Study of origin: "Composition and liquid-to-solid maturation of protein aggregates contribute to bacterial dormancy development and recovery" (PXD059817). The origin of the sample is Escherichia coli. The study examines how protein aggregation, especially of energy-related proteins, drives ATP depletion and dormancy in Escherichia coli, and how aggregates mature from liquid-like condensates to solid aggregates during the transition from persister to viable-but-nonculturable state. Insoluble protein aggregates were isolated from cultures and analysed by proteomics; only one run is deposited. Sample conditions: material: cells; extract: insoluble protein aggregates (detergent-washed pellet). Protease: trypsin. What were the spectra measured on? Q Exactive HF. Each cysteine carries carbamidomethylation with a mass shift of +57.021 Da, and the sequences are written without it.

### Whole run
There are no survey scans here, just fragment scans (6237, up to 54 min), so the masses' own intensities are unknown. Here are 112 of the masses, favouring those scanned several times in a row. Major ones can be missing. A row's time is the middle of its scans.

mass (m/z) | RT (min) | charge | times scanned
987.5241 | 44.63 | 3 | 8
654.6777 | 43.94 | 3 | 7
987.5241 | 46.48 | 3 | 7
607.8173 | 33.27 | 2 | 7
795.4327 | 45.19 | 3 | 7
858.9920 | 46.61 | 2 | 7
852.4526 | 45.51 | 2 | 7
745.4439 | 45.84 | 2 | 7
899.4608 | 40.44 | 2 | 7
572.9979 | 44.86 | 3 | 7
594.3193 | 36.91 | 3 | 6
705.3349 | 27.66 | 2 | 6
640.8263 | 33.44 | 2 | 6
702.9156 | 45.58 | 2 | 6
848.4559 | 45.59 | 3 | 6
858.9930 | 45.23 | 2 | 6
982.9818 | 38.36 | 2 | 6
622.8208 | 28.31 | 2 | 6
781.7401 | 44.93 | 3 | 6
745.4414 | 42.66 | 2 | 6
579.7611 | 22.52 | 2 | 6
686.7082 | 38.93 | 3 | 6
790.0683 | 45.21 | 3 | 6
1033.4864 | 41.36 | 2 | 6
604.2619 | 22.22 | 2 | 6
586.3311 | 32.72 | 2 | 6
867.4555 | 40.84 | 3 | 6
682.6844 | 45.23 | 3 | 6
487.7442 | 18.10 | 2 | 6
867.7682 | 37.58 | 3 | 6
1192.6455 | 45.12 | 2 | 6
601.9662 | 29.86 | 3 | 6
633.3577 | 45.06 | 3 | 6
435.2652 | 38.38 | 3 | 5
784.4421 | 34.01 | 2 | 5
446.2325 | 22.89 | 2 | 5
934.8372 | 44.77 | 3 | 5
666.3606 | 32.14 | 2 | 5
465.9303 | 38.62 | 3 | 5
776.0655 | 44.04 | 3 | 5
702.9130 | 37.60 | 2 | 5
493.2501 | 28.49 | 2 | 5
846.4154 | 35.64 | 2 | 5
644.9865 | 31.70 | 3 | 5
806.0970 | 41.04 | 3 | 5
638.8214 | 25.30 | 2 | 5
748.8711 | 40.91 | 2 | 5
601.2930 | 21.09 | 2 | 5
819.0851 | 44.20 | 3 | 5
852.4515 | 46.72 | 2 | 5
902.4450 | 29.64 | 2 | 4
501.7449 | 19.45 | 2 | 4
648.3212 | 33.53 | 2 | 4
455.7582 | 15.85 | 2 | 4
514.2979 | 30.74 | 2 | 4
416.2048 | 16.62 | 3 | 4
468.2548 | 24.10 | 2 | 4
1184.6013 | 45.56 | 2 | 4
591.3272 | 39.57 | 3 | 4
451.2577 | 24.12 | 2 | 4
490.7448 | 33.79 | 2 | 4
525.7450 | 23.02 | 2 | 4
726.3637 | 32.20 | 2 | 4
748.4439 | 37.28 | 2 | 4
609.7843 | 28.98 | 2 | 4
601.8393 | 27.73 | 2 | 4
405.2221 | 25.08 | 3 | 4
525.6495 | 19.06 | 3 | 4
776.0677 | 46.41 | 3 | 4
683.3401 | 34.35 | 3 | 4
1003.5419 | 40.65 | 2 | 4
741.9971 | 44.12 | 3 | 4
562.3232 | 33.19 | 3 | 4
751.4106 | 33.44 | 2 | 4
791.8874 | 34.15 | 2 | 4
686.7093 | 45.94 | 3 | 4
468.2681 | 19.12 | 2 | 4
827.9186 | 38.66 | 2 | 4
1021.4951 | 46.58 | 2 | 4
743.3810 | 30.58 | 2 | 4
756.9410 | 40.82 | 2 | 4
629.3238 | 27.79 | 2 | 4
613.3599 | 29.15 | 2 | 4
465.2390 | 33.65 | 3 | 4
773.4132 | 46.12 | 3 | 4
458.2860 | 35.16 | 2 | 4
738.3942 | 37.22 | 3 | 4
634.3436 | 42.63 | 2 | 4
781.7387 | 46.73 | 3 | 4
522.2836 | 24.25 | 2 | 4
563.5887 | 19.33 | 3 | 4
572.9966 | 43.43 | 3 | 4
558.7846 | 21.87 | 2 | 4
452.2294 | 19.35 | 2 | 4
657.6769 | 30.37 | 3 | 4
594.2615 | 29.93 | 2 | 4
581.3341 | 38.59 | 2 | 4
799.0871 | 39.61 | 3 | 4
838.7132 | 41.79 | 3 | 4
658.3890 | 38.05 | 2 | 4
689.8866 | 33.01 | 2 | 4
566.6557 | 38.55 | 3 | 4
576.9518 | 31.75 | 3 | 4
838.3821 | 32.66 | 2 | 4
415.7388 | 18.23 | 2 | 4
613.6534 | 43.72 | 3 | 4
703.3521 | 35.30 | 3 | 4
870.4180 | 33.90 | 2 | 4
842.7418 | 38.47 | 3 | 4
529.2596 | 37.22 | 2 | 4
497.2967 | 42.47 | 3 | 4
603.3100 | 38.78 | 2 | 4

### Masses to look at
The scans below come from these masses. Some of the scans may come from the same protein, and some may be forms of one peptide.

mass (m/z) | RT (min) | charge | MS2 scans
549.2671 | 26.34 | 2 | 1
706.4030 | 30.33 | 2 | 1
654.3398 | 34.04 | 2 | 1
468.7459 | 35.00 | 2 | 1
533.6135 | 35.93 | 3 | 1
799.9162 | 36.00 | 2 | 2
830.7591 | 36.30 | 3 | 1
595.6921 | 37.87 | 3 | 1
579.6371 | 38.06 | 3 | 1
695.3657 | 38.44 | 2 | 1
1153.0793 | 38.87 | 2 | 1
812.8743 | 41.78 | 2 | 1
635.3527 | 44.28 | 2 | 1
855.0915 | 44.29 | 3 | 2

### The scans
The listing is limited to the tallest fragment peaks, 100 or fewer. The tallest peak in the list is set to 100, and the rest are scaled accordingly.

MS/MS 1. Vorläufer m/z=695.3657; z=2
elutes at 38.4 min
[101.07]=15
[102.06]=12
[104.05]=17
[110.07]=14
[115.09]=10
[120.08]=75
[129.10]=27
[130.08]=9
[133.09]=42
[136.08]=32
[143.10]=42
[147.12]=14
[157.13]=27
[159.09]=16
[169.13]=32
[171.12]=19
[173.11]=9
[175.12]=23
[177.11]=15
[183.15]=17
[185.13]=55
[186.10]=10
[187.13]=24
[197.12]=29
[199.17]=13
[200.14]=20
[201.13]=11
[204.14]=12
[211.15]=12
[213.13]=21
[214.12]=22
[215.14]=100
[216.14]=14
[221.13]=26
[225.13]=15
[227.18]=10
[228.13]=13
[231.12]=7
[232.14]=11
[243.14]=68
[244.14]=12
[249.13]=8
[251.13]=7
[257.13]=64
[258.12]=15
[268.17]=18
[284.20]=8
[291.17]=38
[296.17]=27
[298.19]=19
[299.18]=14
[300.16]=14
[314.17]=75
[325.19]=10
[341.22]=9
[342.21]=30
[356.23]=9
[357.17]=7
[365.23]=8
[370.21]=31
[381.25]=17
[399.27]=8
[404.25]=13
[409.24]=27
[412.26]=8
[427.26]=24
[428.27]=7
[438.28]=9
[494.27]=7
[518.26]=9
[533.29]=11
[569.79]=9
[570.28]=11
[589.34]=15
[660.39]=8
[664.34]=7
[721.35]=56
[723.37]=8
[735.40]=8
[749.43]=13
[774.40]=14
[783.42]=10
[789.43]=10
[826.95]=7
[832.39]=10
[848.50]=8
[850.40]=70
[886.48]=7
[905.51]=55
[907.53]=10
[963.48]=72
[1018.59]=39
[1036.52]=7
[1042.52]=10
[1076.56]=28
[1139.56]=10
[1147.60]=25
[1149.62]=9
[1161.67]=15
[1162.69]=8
Proposed peptide: ELALLEGMEISGK (99%)
Source protein: Protein YdgA (ydgA, P77804)
Peak labels: 102.06 -> a1, 104.05 -> imm. M, 129.10 -> y1-H2O, 147.12 -> y1, 204.14 -> y2, 215.14 -> a2, 225.13 -> b2-H2O, 243.14 -> b2, 291.17 -> y3, 296.17 -> b3-H2O, 314.17 -> b3, 404.25 -> y4, 409.24 -> b4-H2O, 427.26 -> b4, 533.29 -> y5, 664.34 -> y6, 721.35 -> y7, 832.39 -> y8-H2O, 850.40 -> y8, 963.48 -> y9, 1076.56 -> y10, 1147.60 -> y11
Probably mixed in: AANIIGIQIEFAK (2+, m/z 694.40): 370.21 -> b4, 735.40 -> y6, 905.51 -> y8, 1018.59 -> y9

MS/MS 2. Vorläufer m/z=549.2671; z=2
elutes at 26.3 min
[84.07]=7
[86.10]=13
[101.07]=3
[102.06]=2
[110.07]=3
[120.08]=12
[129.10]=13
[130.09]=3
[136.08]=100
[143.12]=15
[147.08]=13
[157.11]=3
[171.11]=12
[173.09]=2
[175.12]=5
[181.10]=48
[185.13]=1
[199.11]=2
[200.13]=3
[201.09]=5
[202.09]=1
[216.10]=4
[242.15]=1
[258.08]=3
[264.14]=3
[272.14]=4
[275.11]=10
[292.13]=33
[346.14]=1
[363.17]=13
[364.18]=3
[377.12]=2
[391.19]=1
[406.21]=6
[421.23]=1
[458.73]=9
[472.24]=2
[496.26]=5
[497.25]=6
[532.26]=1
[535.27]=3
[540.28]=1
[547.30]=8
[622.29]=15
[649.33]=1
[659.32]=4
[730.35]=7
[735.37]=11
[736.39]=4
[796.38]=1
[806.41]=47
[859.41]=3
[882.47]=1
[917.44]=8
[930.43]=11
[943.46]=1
Proposed peptide: YQALSECVK (99%)
Source protein: HTH-type transcriptional regulator YjdC (yjdC, P0ACU7)
Peak labels: 86.10 -> imm. L/I, 102.06 -> imm. E, 129.10 -> y1-H2O, 130.09 -> y1-NH3, 136.08 -> imm. Y, 185.13 -> internal AL, 264.14 -> a2, 346.14 -> b3-NH3, 363.17 -> b3, 406.21 -> y3, 458.73 -> y8-H2O²⁺, 622.29 -> y5, 735.37 -> y6, 806.41 -> y7, 917.44 -> y8-NH3

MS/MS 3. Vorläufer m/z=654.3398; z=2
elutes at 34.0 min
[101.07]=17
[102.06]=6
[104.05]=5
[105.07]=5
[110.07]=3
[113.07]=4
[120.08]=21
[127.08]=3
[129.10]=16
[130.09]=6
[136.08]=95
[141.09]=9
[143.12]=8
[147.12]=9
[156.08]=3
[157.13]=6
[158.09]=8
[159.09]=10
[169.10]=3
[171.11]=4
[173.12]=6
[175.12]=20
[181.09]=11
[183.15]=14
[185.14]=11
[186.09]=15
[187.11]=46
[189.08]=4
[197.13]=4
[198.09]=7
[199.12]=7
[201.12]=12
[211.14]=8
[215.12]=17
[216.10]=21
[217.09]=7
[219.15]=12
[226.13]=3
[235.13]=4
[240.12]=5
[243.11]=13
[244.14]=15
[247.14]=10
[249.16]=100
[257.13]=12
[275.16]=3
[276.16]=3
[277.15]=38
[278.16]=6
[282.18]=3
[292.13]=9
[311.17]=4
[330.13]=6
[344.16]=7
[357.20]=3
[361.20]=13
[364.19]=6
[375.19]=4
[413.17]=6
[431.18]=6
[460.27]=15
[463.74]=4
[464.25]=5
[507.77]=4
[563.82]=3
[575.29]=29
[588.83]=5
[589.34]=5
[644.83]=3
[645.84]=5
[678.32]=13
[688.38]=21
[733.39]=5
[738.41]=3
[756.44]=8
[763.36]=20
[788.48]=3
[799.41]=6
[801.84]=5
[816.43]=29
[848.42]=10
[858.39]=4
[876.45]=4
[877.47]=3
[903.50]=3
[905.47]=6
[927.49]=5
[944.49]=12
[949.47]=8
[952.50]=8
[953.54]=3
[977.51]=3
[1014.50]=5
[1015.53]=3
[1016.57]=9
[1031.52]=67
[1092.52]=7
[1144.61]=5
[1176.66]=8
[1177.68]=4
Proposed peptide: YLSQQIDVWR (99%)
Source protein: HTH-type transcriptional regulator YjdC (yjdC, P0ACU7)
Peak labels: 136.08 -> imm. Y, 158.09 -> y1-NH3, 159.09 -> imm. W, 175.12 -> y1, 249.16 -> a2, 277.15 -> b2, 361.20 -> y2, 460.27 -> y3, 463.74 -> y7-H2O²⁺, 464.25 -> y7-NH3²⁺, 575.29 -> y4, 645.84 -> p-NH3²⁺, 688.38 -> y5, 733.39 -> b6, 799.41 -> y6-NH3, 816.43 -> y6, 848.42 -> b7, 944.49 -> y7, 1014.50 -> y8-NH3, 1031.52 -> y8, 1144.61 -> y9

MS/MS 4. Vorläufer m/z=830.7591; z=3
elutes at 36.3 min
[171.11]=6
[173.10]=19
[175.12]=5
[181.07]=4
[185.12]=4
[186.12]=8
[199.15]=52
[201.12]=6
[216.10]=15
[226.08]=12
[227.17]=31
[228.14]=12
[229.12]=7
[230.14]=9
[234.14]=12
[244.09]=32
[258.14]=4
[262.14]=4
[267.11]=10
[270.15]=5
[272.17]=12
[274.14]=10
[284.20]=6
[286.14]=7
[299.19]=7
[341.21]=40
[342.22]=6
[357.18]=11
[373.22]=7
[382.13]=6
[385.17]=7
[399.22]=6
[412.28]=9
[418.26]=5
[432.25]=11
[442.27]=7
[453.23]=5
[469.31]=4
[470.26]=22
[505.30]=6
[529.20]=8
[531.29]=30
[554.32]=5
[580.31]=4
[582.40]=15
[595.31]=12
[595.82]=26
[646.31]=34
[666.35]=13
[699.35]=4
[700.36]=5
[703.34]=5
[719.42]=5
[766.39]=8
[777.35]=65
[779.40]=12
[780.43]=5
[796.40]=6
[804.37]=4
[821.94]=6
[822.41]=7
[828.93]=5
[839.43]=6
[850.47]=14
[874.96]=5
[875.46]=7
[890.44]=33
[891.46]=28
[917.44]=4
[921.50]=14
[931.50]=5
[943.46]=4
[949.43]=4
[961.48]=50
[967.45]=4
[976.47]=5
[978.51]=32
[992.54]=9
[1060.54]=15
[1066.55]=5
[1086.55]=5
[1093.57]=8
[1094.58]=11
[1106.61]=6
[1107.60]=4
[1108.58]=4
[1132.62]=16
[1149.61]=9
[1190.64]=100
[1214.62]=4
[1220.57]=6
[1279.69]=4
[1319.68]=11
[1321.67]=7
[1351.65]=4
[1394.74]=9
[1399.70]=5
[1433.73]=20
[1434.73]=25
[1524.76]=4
Proposed peptide: GKIIGIDLGTTNSCVAIMDGTTPR (99%)
Source protein: Chaperone protein DnaK (dnaK, P0A6Z0)
Peak labels: 175.12 -> y1, 186.12 -> b2, 272.17 -> y2, 284.20 -> internal IIG, 286.14 -> internal GID, 357.18 -> internal GTTP, 373.22 -> y3, 399.22 -> internal IGID, 469.31 -> b5, 531.29 -> y5, 582.40 -> b6, 646.31 -> y6, 777.35 -> y7, 890.44 -> y8, 943.46 -> y9-H2O, 961.48 -> y9, 1060.54 -> y10, 1220.57 -> y11

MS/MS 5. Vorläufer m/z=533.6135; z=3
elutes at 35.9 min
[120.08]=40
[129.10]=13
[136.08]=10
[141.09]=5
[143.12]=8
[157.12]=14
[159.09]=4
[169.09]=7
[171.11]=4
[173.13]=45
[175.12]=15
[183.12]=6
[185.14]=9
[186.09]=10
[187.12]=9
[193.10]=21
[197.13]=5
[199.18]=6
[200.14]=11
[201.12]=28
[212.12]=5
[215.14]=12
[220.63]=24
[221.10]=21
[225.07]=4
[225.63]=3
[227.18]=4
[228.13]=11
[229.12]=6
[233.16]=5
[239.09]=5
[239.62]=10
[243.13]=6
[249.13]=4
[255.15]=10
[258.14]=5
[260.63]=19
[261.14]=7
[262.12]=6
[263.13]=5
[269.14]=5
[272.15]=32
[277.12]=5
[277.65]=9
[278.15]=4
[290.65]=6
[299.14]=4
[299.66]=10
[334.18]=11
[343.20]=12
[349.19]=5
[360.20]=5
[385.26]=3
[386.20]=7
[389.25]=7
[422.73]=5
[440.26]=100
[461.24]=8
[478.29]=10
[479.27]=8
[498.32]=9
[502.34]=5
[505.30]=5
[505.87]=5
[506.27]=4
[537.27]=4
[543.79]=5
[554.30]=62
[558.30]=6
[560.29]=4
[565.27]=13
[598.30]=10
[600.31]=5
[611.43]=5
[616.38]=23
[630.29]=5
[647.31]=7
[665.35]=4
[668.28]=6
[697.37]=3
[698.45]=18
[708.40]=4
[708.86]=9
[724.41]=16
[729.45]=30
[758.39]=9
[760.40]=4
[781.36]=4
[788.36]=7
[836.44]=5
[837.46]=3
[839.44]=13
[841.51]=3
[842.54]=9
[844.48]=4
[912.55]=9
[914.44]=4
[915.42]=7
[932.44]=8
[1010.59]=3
Proposed peptide: SLGQFNLDGINPAPR (99%)
Source protein: Chaperone protein DnaK (dnaK, P0A6Z0)
Peak labels: 120.08 -> imm. F, 143.12 -> internal LG-CO, 171.11 -> internal LG, 173.13 -> a2, 175.12 -> y1, 183.12 -> b2-H2O, 201.12 -> b2, 212.12 -> y4-NH3²⁺, 220.63 -> y4²⁺, 228.13 -> internal NL, 255.15 -> y2-NH3, 258.14 -> b3, 262.12 -> internal FN, 269.14 -> y5-NH3²⁺, 277.65 -> y5²⁺, 343.20 -> y3, 386.20 -> b4, 440.26 -> y4, 537.27 -> y5-NH3, 554.30 -> y5, 630.29 -> b6-NH3, 647.31 -> b6, 724.41 -> y7, 760.40 -> b7, 839.44 -> y8, 914.44 -> b9-H2O, 915.42 -> b9-NH3, 932.44 -> b9

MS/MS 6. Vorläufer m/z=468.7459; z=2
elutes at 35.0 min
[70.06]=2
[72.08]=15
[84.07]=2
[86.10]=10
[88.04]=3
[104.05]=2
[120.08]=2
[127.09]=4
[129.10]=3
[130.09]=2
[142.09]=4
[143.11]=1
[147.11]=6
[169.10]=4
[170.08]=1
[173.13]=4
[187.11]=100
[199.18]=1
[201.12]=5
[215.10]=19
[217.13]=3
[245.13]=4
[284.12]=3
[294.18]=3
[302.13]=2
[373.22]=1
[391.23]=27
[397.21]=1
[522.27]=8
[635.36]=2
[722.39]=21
Proposed peptide: DVSIMPFK (99%)
Source protein: Chaperone protein DnaK (dnaK, P0A6Z0)
Peak labels: 72.08 -> imm. V, 86.10 -> imm. L/I, 88.04 -> a1, 104.05 -> imm. M, 120.08 -> imm. F, 129.10 -> y1-H2O, 130.09 -> y1-NH3, 147.11 -> y1, 173.13 -> internal SI-CO, 187.11 -> a2, 201.12 -> internal SI, 215.10 -> b2, 217.13 -> internal PF-CO, 245.13 -> internal PF, 284.12 -> b3-H2O, 294.18 -> y2, 302.13 -> b3, 373.22 -> y3-H2O, 391.23 -> y3, 397.21 -> b4-H2O, 522.27 -> y4, 635.36 -> y5, 722.39 -> y6

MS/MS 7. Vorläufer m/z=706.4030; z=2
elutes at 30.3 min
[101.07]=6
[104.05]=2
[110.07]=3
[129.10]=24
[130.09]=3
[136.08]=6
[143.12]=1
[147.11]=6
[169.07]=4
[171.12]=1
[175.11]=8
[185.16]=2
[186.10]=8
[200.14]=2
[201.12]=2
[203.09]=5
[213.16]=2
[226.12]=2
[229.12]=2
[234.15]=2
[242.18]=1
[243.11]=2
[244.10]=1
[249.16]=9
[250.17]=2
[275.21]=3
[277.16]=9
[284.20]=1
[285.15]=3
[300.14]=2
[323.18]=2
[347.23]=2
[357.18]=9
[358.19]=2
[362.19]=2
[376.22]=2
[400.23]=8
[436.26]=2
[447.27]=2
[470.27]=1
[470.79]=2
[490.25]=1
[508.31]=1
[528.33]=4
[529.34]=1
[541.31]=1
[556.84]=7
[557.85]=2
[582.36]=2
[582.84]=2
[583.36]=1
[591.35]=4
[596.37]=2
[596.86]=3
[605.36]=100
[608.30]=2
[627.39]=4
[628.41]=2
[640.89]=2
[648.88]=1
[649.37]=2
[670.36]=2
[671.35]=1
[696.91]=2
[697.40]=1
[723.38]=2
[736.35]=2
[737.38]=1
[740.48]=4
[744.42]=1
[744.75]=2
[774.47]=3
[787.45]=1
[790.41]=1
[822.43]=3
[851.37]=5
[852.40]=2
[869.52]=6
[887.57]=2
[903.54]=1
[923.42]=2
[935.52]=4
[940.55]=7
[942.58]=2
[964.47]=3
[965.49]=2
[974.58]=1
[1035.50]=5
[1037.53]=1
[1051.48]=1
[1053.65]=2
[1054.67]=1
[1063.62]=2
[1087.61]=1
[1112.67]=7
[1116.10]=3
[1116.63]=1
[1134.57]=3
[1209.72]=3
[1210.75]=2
Proposed peptide: MAPPQISAEVLKK (99%)
Source protein: Chaperone protein DnaK (dnaK, P0A6Z0)
Peak labels: 101.07 -> imm. Q, 104.05 -> imm. M, 147.11 -> y1, 203.09 -> b2, 275.21 -> y2, 300.14 -> b3, 323.18 -> internal PPQ, 508.31 -> y9²⁺, 556.84 -> y10²⁺, 596.37 -> y11-H2O²⁺, 596.86 -> y11-NH3²⁺, 605.36 -> y11²⁺, 640.89 -> y12²⁺, 697.40 -> p-H2O²⁺, 774.47 -> y7, 887.57 -> y8, 1112.67 -> y10, 1209.72 -> y11

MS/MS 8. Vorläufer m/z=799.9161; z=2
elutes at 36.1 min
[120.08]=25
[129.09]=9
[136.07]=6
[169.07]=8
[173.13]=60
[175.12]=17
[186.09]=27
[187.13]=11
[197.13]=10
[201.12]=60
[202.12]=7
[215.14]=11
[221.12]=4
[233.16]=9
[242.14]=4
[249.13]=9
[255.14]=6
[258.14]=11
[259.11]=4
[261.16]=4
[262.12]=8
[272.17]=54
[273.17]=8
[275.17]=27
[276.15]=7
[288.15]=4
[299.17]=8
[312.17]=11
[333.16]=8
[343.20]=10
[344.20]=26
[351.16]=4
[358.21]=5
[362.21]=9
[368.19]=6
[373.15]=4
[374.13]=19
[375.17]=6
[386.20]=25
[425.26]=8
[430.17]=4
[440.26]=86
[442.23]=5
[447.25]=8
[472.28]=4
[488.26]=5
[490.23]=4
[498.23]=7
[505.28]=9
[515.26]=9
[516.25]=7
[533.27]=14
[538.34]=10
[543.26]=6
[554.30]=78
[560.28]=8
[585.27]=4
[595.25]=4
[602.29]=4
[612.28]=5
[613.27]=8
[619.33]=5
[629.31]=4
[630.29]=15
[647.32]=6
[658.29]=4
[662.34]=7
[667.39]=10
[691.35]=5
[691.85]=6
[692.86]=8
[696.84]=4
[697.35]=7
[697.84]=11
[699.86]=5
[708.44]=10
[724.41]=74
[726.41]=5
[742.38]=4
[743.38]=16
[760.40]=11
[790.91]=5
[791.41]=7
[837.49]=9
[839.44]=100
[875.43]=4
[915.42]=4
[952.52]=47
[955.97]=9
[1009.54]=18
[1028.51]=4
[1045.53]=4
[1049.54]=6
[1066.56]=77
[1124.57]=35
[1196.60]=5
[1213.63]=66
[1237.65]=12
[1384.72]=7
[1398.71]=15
Same neutral mass as scan 5, at another charge and at about the same time. Shared peaks include scan 5's b6, b7, y1, y3, y4, y5, y7 and y8.
Proposed peptide: SLGQFNLDGINPAPR (99%)
Source protein: Chaperone protein DnaK (dnaK, P0A6Z0)
Peak labels: 120.08 -> imm. F, 173.13 -> a2, 175.12 -> y1, 186.09 -> internal GQ, 201.12 -> b2, 258.14 -> b3, 272.17 -> y2, 299.17 -> internal LGQ, 333.16 -> internal GQF, 343.20 -> y3, 358.21 -> a4, 368.19 -> b4-H2O, 386.20 -> b4, 440.26 -> y4, 490.23 -> internal FNLD, 505.28 -> a5, 515.26 -> b5-H2O, 516.25 -> b5-NH3, 533.27 -> b5, 554.30 -> y5, 630.29 -> b6-NH3, 647.32 -> b6, 662.34 -> y12-H2O²⁺, 667.39 -> y6, 691.35 -> y13-NH3²⁺, 691.85 -> y13-NH3²⁺ iso1, 699.86 -> y13²⁺, 724.41 -> y7, 742.38 -> b7-H2O, 743.38 -> b7-NH3, 760.40 -> b7, 790.91 -> p-H2O²⁺, 791.41 -> p-H2O²⁺ iso1, 839.44 -> y8, 875.43 -> b8, 915.42 -> b9-NH3, 952.52 -> y9, 1028.51 -> b10-NH3, 1045.53 -> b10, 1049.54 -> y10-NH3, 1066.56 -> y10, 1196.60 -> y11-NH3, 1213.63 -> y11, 1398.71 -> y13

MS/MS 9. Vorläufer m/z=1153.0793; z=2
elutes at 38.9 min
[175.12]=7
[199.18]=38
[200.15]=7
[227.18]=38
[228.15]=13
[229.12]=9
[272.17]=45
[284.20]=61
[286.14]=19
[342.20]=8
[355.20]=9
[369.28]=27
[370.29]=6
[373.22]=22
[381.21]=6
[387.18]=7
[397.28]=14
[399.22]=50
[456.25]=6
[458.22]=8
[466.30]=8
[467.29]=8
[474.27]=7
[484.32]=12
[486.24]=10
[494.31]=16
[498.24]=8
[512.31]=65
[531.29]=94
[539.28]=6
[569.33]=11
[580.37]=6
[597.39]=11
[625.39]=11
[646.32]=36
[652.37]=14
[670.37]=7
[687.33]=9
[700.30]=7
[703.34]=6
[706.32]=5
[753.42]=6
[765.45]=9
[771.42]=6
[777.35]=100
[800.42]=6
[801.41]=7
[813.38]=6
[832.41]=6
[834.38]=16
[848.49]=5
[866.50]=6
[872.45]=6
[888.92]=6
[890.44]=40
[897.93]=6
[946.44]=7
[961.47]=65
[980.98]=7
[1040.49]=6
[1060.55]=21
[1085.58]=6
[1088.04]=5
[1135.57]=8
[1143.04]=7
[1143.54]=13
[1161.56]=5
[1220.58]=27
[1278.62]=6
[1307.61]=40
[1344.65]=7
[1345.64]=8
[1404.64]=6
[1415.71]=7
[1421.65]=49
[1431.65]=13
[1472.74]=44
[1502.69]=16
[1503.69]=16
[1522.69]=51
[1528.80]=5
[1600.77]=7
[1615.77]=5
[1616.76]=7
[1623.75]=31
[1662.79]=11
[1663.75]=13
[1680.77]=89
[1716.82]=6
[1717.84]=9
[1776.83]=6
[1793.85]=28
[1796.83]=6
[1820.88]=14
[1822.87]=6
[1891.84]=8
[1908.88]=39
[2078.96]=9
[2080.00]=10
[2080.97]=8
Relative to scan 4, this peptide measures about 185.11 Da lighter. Shared peaks include scan 4's y3, y5, y6, y7, y8, y9, y10 and y11. Shifted by that mass: that scan's b5 to 284.20 (b3 here), b6 to 397.28 (b4 here).
Proposed peptide: IIGIDLGTTNSCVAIMDGTTPR (99%)
Source protein: Chaperone protein DnaK (dnaK, P0A6Z0)
Peak labels: 175.12 -> y1, 199.18 -> a2, 227.18 -> b2, 272.17 -> y2, 284.20 -> b3, 286.14 -> internal GID, 342.20 -> internal IDL, 373.22 -> y3, 397.28 -> b4, 399.22 -> internal IGID, 474.27 -> y4, 484.32 -> a5, 512.31 -> b5, 531.29 -> y5, 597.39 -> a6, 625.39 -> b6, 646.32 -> y6, 765.45 -> b8-H2O, 777.35 -> y7, 866.50 -> b9-H2O, 888.92 -> y17-NH3²⁺, 890.44 -> y8, 946.44 -> y18-NH3²⁺, 961.47 -> y9, 1060.55 -> y10, 1085.58 -> b11, 1220.58 -> y11, 1307.61 -> y12, 1415.71 -> b14, 1421.65 -> y13, 1522.69 -> y14, 1528.80 -> b15, 1623.75 -> y15, 1663.75 -> y16-NH3, 1680.77 -> y16, 1776.83 -> y17-NH3, 1793.85 -> y17, 1891.84 -> y18-NH3, 1908.88 -> y18

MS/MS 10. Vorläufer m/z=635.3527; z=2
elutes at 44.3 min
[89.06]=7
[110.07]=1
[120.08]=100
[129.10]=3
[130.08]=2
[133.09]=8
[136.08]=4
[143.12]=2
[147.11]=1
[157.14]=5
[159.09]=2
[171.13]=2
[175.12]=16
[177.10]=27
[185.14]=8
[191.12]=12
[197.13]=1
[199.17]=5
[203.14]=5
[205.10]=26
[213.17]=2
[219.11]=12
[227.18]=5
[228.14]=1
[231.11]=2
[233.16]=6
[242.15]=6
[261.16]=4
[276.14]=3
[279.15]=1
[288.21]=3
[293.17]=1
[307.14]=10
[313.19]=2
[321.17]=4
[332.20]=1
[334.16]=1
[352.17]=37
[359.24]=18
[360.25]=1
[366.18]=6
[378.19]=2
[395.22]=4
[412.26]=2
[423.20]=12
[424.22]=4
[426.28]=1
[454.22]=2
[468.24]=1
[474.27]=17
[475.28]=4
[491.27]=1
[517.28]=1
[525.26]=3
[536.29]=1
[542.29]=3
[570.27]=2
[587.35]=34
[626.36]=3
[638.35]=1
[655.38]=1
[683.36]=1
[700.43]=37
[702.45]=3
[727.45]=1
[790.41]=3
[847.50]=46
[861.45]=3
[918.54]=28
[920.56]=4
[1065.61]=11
Proposed peptide: GFFAFILDALR (99%)
Source protein: Acetylornithine deacetylase (argE, Q8X742)
Peak labels: 120.08 -> imm. F, 175.12 -> y1, 177.10 -> a2, 191.12 -> internal FA-CO, 205.10 -> b2, 219.11 -> internal FA, 227.18 -> internal IL, 334.16 -> b3-H2O, 352.17 -> b3, 359.24 -> y3, 366.18 -> internal FFA, 423.20 -> b4, 474.27 -> y4, 570.27 -> b5, 587.35 -> y5, 683.36 -> b6, 700.43 -> y6, 847.50 -> y7, 918.54 -> y8, 1065.61 -> y9

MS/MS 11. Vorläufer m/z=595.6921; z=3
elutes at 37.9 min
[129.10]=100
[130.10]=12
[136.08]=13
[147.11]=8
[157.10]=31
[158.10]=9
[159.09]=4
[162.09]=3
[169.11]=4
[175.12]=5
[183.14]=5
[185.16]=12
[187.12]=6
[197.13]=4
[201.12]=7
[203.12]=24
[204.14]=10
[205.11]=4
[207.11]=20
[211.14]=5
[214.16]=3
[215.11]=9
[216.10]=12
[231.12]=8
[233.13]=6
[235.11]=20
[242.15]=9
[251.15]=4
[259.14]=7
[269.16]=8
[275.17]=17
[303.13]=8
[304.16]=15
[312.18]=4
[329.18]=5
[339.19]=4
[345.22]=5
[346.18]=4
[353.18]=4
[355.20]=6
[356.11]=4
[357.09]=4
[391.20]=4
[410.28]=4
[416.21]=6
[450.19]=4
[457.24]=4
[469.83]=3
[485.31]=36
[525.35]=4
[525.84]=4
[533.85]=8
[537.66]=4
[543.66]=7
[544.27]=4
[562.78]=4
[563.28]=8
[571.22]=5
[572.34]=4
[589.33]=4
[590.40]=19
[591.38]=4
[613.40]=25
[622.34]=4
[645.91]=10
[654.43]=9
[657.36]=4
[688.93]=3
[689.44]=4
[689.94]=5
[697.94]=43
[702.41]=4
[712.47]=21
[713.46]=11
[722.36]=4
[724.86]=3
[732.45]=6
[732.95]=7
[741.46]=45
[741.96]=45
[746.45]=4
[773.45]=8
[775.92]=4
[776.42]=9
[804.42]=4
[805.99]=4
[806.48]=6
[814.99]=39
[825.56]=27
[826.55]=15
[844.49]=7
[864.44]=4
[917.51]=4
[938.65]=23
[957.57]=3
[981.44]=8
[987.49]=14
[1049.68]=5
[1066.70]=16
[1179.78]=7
Proposed peptide: GVFSSQLQLLVKPIAGK (99%)
Source protein: Protein YdgA (ydgA, P77804)
Peak labels: 129.10 -> a2, 157.10 -> b2, 204.14 -> y2, 207.11 -> internal FS-CO, 214.16 -> internal QL-CO, 216.10 -> internal SQ, 235.11 -> internal FS, 242.15 -> internal QL, 275.17 -> y3, 303.13 -> internal SSQ, 329.18 -> internal SQL, 391.20 -> b4, 410.28 -> internal KPIA, 416.21 -> internal SSQL, 450.19 -> internal FSSQ, 457.24 -> internal SQLQ, 469.83 -> y9²⁺, 485.31 -> y5, 533.85 -> y10²⁺, 543.66 -> y15³⁺, 590.40 -> y11²⁺, 613.40 -> y6, 645.91 -> y12-NH3²⁺, 654.43 -> y12²⁺, 688.93 -> y13-H2O²⁺, 689.44 -> y13-H2O²⁺ iso1, 697.94 -> y13²⁺, 712.47 -> y7, 732.45 -> y14-H2O²⁺, 732.95 -> y14-H2O²⁺ iso1, 741.46 -> y14²⁺, 741.96 -> y14²⁺ iso1, 805.99 -> y15-H2O²⁺, 806.48 -> y15-NH3²⁺, 814.99 -> y15²⁺, 825.56 -> y8, 938.65 -> y9, 1049.68 -> y10-NH3, 1066.70 -> y10, 1179.78 -> y11

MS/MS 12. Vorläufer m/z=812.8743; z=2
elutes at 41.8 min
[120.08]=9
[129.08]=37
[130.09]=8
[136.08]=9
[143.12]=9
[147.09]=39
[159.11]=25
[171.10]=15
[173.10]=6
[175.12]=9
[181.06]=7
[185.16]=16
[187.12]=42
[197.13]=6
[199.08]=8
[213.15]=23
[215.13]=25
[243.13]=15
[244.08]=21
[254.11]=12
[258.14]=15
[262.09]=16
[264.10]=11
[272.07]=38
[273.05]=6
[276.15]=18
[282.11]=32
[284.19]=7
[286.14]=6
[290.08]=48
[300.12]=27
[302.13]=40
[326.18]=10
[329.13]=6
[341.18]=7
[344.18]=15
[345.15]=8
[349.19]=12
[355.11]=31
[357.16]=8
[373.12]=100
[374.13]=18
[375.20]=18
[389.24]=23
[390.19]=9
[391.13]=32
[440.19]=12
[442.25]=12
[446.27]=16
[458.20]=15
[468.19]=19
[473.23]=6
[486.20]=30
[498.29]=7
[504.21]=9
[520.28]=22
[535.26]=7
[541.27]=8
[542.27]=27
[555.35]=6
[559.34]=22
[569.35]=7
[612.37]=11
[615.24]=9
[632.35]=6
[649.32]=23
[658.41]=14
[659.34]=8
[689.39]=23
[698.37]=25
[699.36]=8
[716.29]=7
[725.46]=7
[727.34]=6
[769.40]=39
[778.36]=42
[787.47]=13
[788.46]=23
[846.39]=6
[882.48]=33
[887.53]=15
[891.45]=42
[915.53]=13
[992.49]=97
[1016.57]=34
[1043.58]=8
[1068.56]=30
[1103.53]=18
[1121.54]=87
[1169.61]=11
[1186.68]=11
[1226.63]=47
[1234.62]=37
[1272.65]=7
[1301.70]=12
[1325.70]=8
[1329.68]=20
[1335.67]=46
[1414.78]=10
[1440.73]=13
Proposed peptide: ECTLETLEEMLEK (99%)
Source protein: DNA-binding protein H-NS (hns, P0ACG0)
Peak labels: 130.09 -> y1-NH3, 262.09 -> a2, 276.15 -> y2, 290.08 -> b2, 344.18 -> internal TLE, 373.12 -> b3-H2O, 389.24 -> y3, 391.13 -> b3, 473.23 -> internal ETLE, 486.20 -> b4-H2O, 504.21 -> b4, 520.28 -> y4, 615.24 -> b5-H2O, 649.32 -> y5, 716.29 -> b6-H2O, 778.36 -> y6, 891.45 -> y7, 992.49 -> y8, 1103.53 -> y9-H2O, 1121.54 -> y9, 1234.62 -> y10, 1335.67 -> y11
Probably mixed in: AVITGLGIVSSIGNNQQEVLASLR (3+, m/z 813.79): 175.12 -> y1, 446.27 -> y4, 555.35 -> b6, 612.37 -> b7, 787.47 -> y7, 915.53 -> y8, 1043.58 -> y9

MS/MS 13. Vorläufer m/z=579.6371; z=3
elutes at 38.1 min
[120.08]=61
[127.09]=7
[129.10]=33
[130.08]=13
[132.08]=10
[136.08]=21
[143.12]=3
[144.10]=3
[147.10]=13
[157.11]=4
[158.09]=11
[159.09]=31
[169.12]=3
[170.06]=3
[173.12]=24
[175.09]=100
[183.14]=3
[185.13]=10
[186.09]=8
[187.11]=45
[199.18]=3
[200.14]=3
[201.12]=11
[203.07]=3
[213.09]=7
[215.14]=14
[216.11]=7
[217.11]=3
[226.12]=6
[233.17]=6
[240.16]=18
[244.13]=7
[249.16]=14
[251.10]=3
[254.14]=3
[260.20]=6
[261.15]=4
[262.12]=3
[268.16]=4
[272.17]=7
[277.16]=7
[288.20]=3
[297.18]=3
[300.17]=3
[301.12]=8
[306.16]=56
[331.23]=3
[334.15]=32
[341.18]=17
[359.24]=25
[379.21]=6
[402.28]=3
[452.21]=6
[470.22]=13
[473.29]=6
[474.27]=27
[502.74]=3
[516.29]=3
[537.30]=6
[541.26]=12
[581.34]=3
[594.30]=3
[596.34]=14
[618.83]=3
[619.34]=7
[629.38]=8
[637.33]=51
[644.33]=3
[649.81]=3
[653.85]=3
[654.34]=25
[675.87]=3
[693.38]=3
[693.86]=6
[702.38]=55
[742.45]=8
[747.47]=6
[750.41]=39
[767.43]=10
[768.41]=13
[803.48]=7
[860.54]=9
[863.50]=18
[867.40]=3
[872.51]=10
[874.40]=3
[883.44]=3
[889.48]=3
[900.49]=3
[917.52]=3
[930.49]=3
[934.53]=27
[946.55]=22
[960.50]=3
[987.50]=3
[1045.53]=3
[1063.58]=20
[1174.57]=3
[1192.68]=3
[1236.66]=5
Proposed peptide: FWPDKEAILYDALR (99%)
Source protein: HTH-type transcriptional regulator YjdC (yjdC, P0ACU7)
Peak labels: 120.08 -> imm. F, 136.08 -> imm. Y, 158.09 -> y1-NH3, 159.09 -> imm. W, 185.13 -> internal AI, 213.09 -> internal PD, 244.13 -> internal DK, 249.16 -> internal LY-CO, 277.16 -> internal LY, 288.20 -> y2, 306.16 -> a2, 334.15 -> b2, 341.18 -> internal PDK, 359.24 -> y3, 470.22 -> internal PDKE, 474.27 -> y4, 541.26 -> internal PDKEA, 596.34 -> y10²⁺, 637.33 -> y5, 653.85 -> y11²⁺, 654.34 -> internal PDKEAI, 693.38 -> y12-H2O²⁺, 693.86 -> y12-NH3²⁺, 702.38 -> y12²⁺, 750.41 -> y6, 863.50 -> y7, 874.40 -> b7, 917.52 -> y8-NH3, 934.53 -> y8, 987.50 -> b8, 1063.58 -> y9

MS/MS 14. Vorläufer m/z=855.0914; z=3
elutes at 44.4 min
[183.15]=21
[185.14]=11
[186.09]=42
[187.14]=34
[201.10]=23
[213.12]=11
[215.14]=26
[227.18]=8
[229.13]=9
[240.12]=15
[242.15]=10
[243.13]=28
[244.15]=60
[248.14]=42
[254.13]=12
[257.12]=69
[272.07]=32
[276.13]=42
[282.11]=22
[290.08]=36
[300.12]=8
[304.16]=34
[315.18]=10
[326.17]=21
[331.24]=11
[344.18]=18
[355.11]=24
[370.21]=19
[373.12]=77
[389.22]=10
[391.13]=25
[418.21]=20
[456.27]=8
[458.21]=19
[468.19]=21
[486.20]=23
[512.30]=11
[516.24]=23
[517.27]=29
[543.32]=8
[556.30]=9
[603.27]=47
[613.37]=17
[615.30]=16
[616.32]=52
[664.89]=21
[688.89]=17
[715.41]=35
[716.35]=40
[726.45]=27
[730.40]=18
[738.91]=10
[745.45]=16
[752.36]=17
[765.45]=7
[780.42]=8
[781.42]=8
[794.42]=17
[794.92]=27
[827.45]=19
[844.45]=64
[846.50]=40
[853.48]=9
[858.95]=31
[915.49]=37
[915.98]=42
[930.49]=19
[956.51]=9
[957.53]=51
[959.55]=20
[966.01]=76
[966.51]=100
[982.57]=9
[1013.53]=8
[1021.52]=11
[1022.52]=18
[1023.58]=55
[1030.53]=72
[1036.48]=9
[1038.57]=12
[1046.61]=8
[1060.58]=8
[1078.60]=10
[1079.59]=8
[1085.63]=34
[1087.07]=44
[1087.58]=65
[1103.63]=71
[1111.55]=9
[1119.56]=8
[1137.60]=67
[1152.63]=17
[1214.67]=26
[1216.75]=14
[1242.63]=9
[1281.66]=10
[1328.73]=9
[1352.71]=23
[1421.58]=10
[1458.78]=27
Compared with scan 12, this peptide measures about 938.52 Da heavier. The peaks in common include that scan's b2 and b3. Moved by the same mass: scan 12's y2 to 1214.67 (y10 here), y4 to 1458.78 (y12 here).
Proposed peptide: ECTLETLEEMLEKLEVVVNER (99%)
Source protein: DNA-binding protein H-NS (hns, P0ACG0)
Peak labels: 201.10 -> y3-NH3²⁺, 272.07 -> b2-H2O, 290.08 -> b2, 304.16 -> y2, 326.17 -> internal TLE-H2O, 344.18 -> internal TLE, 373.12 -> b3-H2O, 391.13 -> b3, 418.21 -> y3, 486.20 -> b4-H2O, 517.27 -> y4, 543.32 -> y9²⁺, 715.41 -> y6, 794.42 -> y13²⁺, 794.92 -> y13²⁺ iso1, 844.45 -> y7, 858.95 -> y14²⁺, 915.49 -> y15²⁺, 957.53 -> y8, 966.01 -> y16²⁺, 966.51 -> y16²⁺ iso1, 1021.52 -> y17-H2O²⁺, 1030.53 -> y17²⁺, 1085.63 -> y9, 1087.07 -> y18²⁺, 1087.58 -> y18²⁺ iso1, 1137.60 -> y19²⁺, 1214.67 -> y10, 1458.78 -> y12

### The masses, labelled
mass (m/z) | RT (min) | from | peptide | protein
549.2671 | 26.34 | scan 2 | YQALSECVK | yjdC
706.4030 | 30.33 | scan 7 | MAPPQISAEVLKK | dnaK
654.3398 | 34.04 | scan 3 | YLSQQIDVWR | yjdC
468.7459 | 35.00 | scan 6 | DVSIMPFK | dnaK
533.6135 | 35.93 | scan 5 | SLGQFNLDGINPAPR | dnaK
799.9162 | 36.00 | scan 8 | SLGQFNLDGINPAPR | dnaK
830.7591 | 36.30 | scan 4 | GKIIGIDLGTTNSCVAIMDGTTPR | dnaK
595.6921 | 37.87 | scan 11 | GVFSSQLQLLVKPIAGK | ydgA
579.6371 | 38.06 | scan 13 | FWPDKEAILYDALR | yjdC
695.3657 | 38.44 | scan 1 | ELALLEGMEISGK | ydgA
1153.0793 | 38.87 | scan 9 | IIGIDLGTTNSCVAIMDGTTPR | dnaK
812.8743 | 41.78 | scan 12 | ECTLETLEEMLEK | hns
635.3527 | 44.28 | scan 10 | GFFAFILDALR | argE
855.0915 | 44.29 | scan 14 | ECTLETLEEMLEKLEVVVNER | hns

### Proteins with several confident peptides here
- Scans 1 and 11: 2 peptides of Protein YdgA (ydgA, P77804). These scans cover residues 63-79 and 250-262 of its 502 residues.
- Scans 2, 3 and 13: 3 peptides of HTH-type transcriptional regulator YjdC (yjdC, P0ACU7). These scans cover residues 41-64 and 83-91 of its 191 residues.
- Scans 4, 5, 6, 7, 8 and 9: 5 peptides of Chaperone protein DnaK (dnaK, P0A6Z0). These scans cover residues 2-25, 85-92, 110-122 and 453-467 of its 638 residues.
- Scans 12 and 14: 2 peptides of DNA-binding protein H-NS (hns, P0ACG0). These scans cover residues 20-40 of its 137 residues.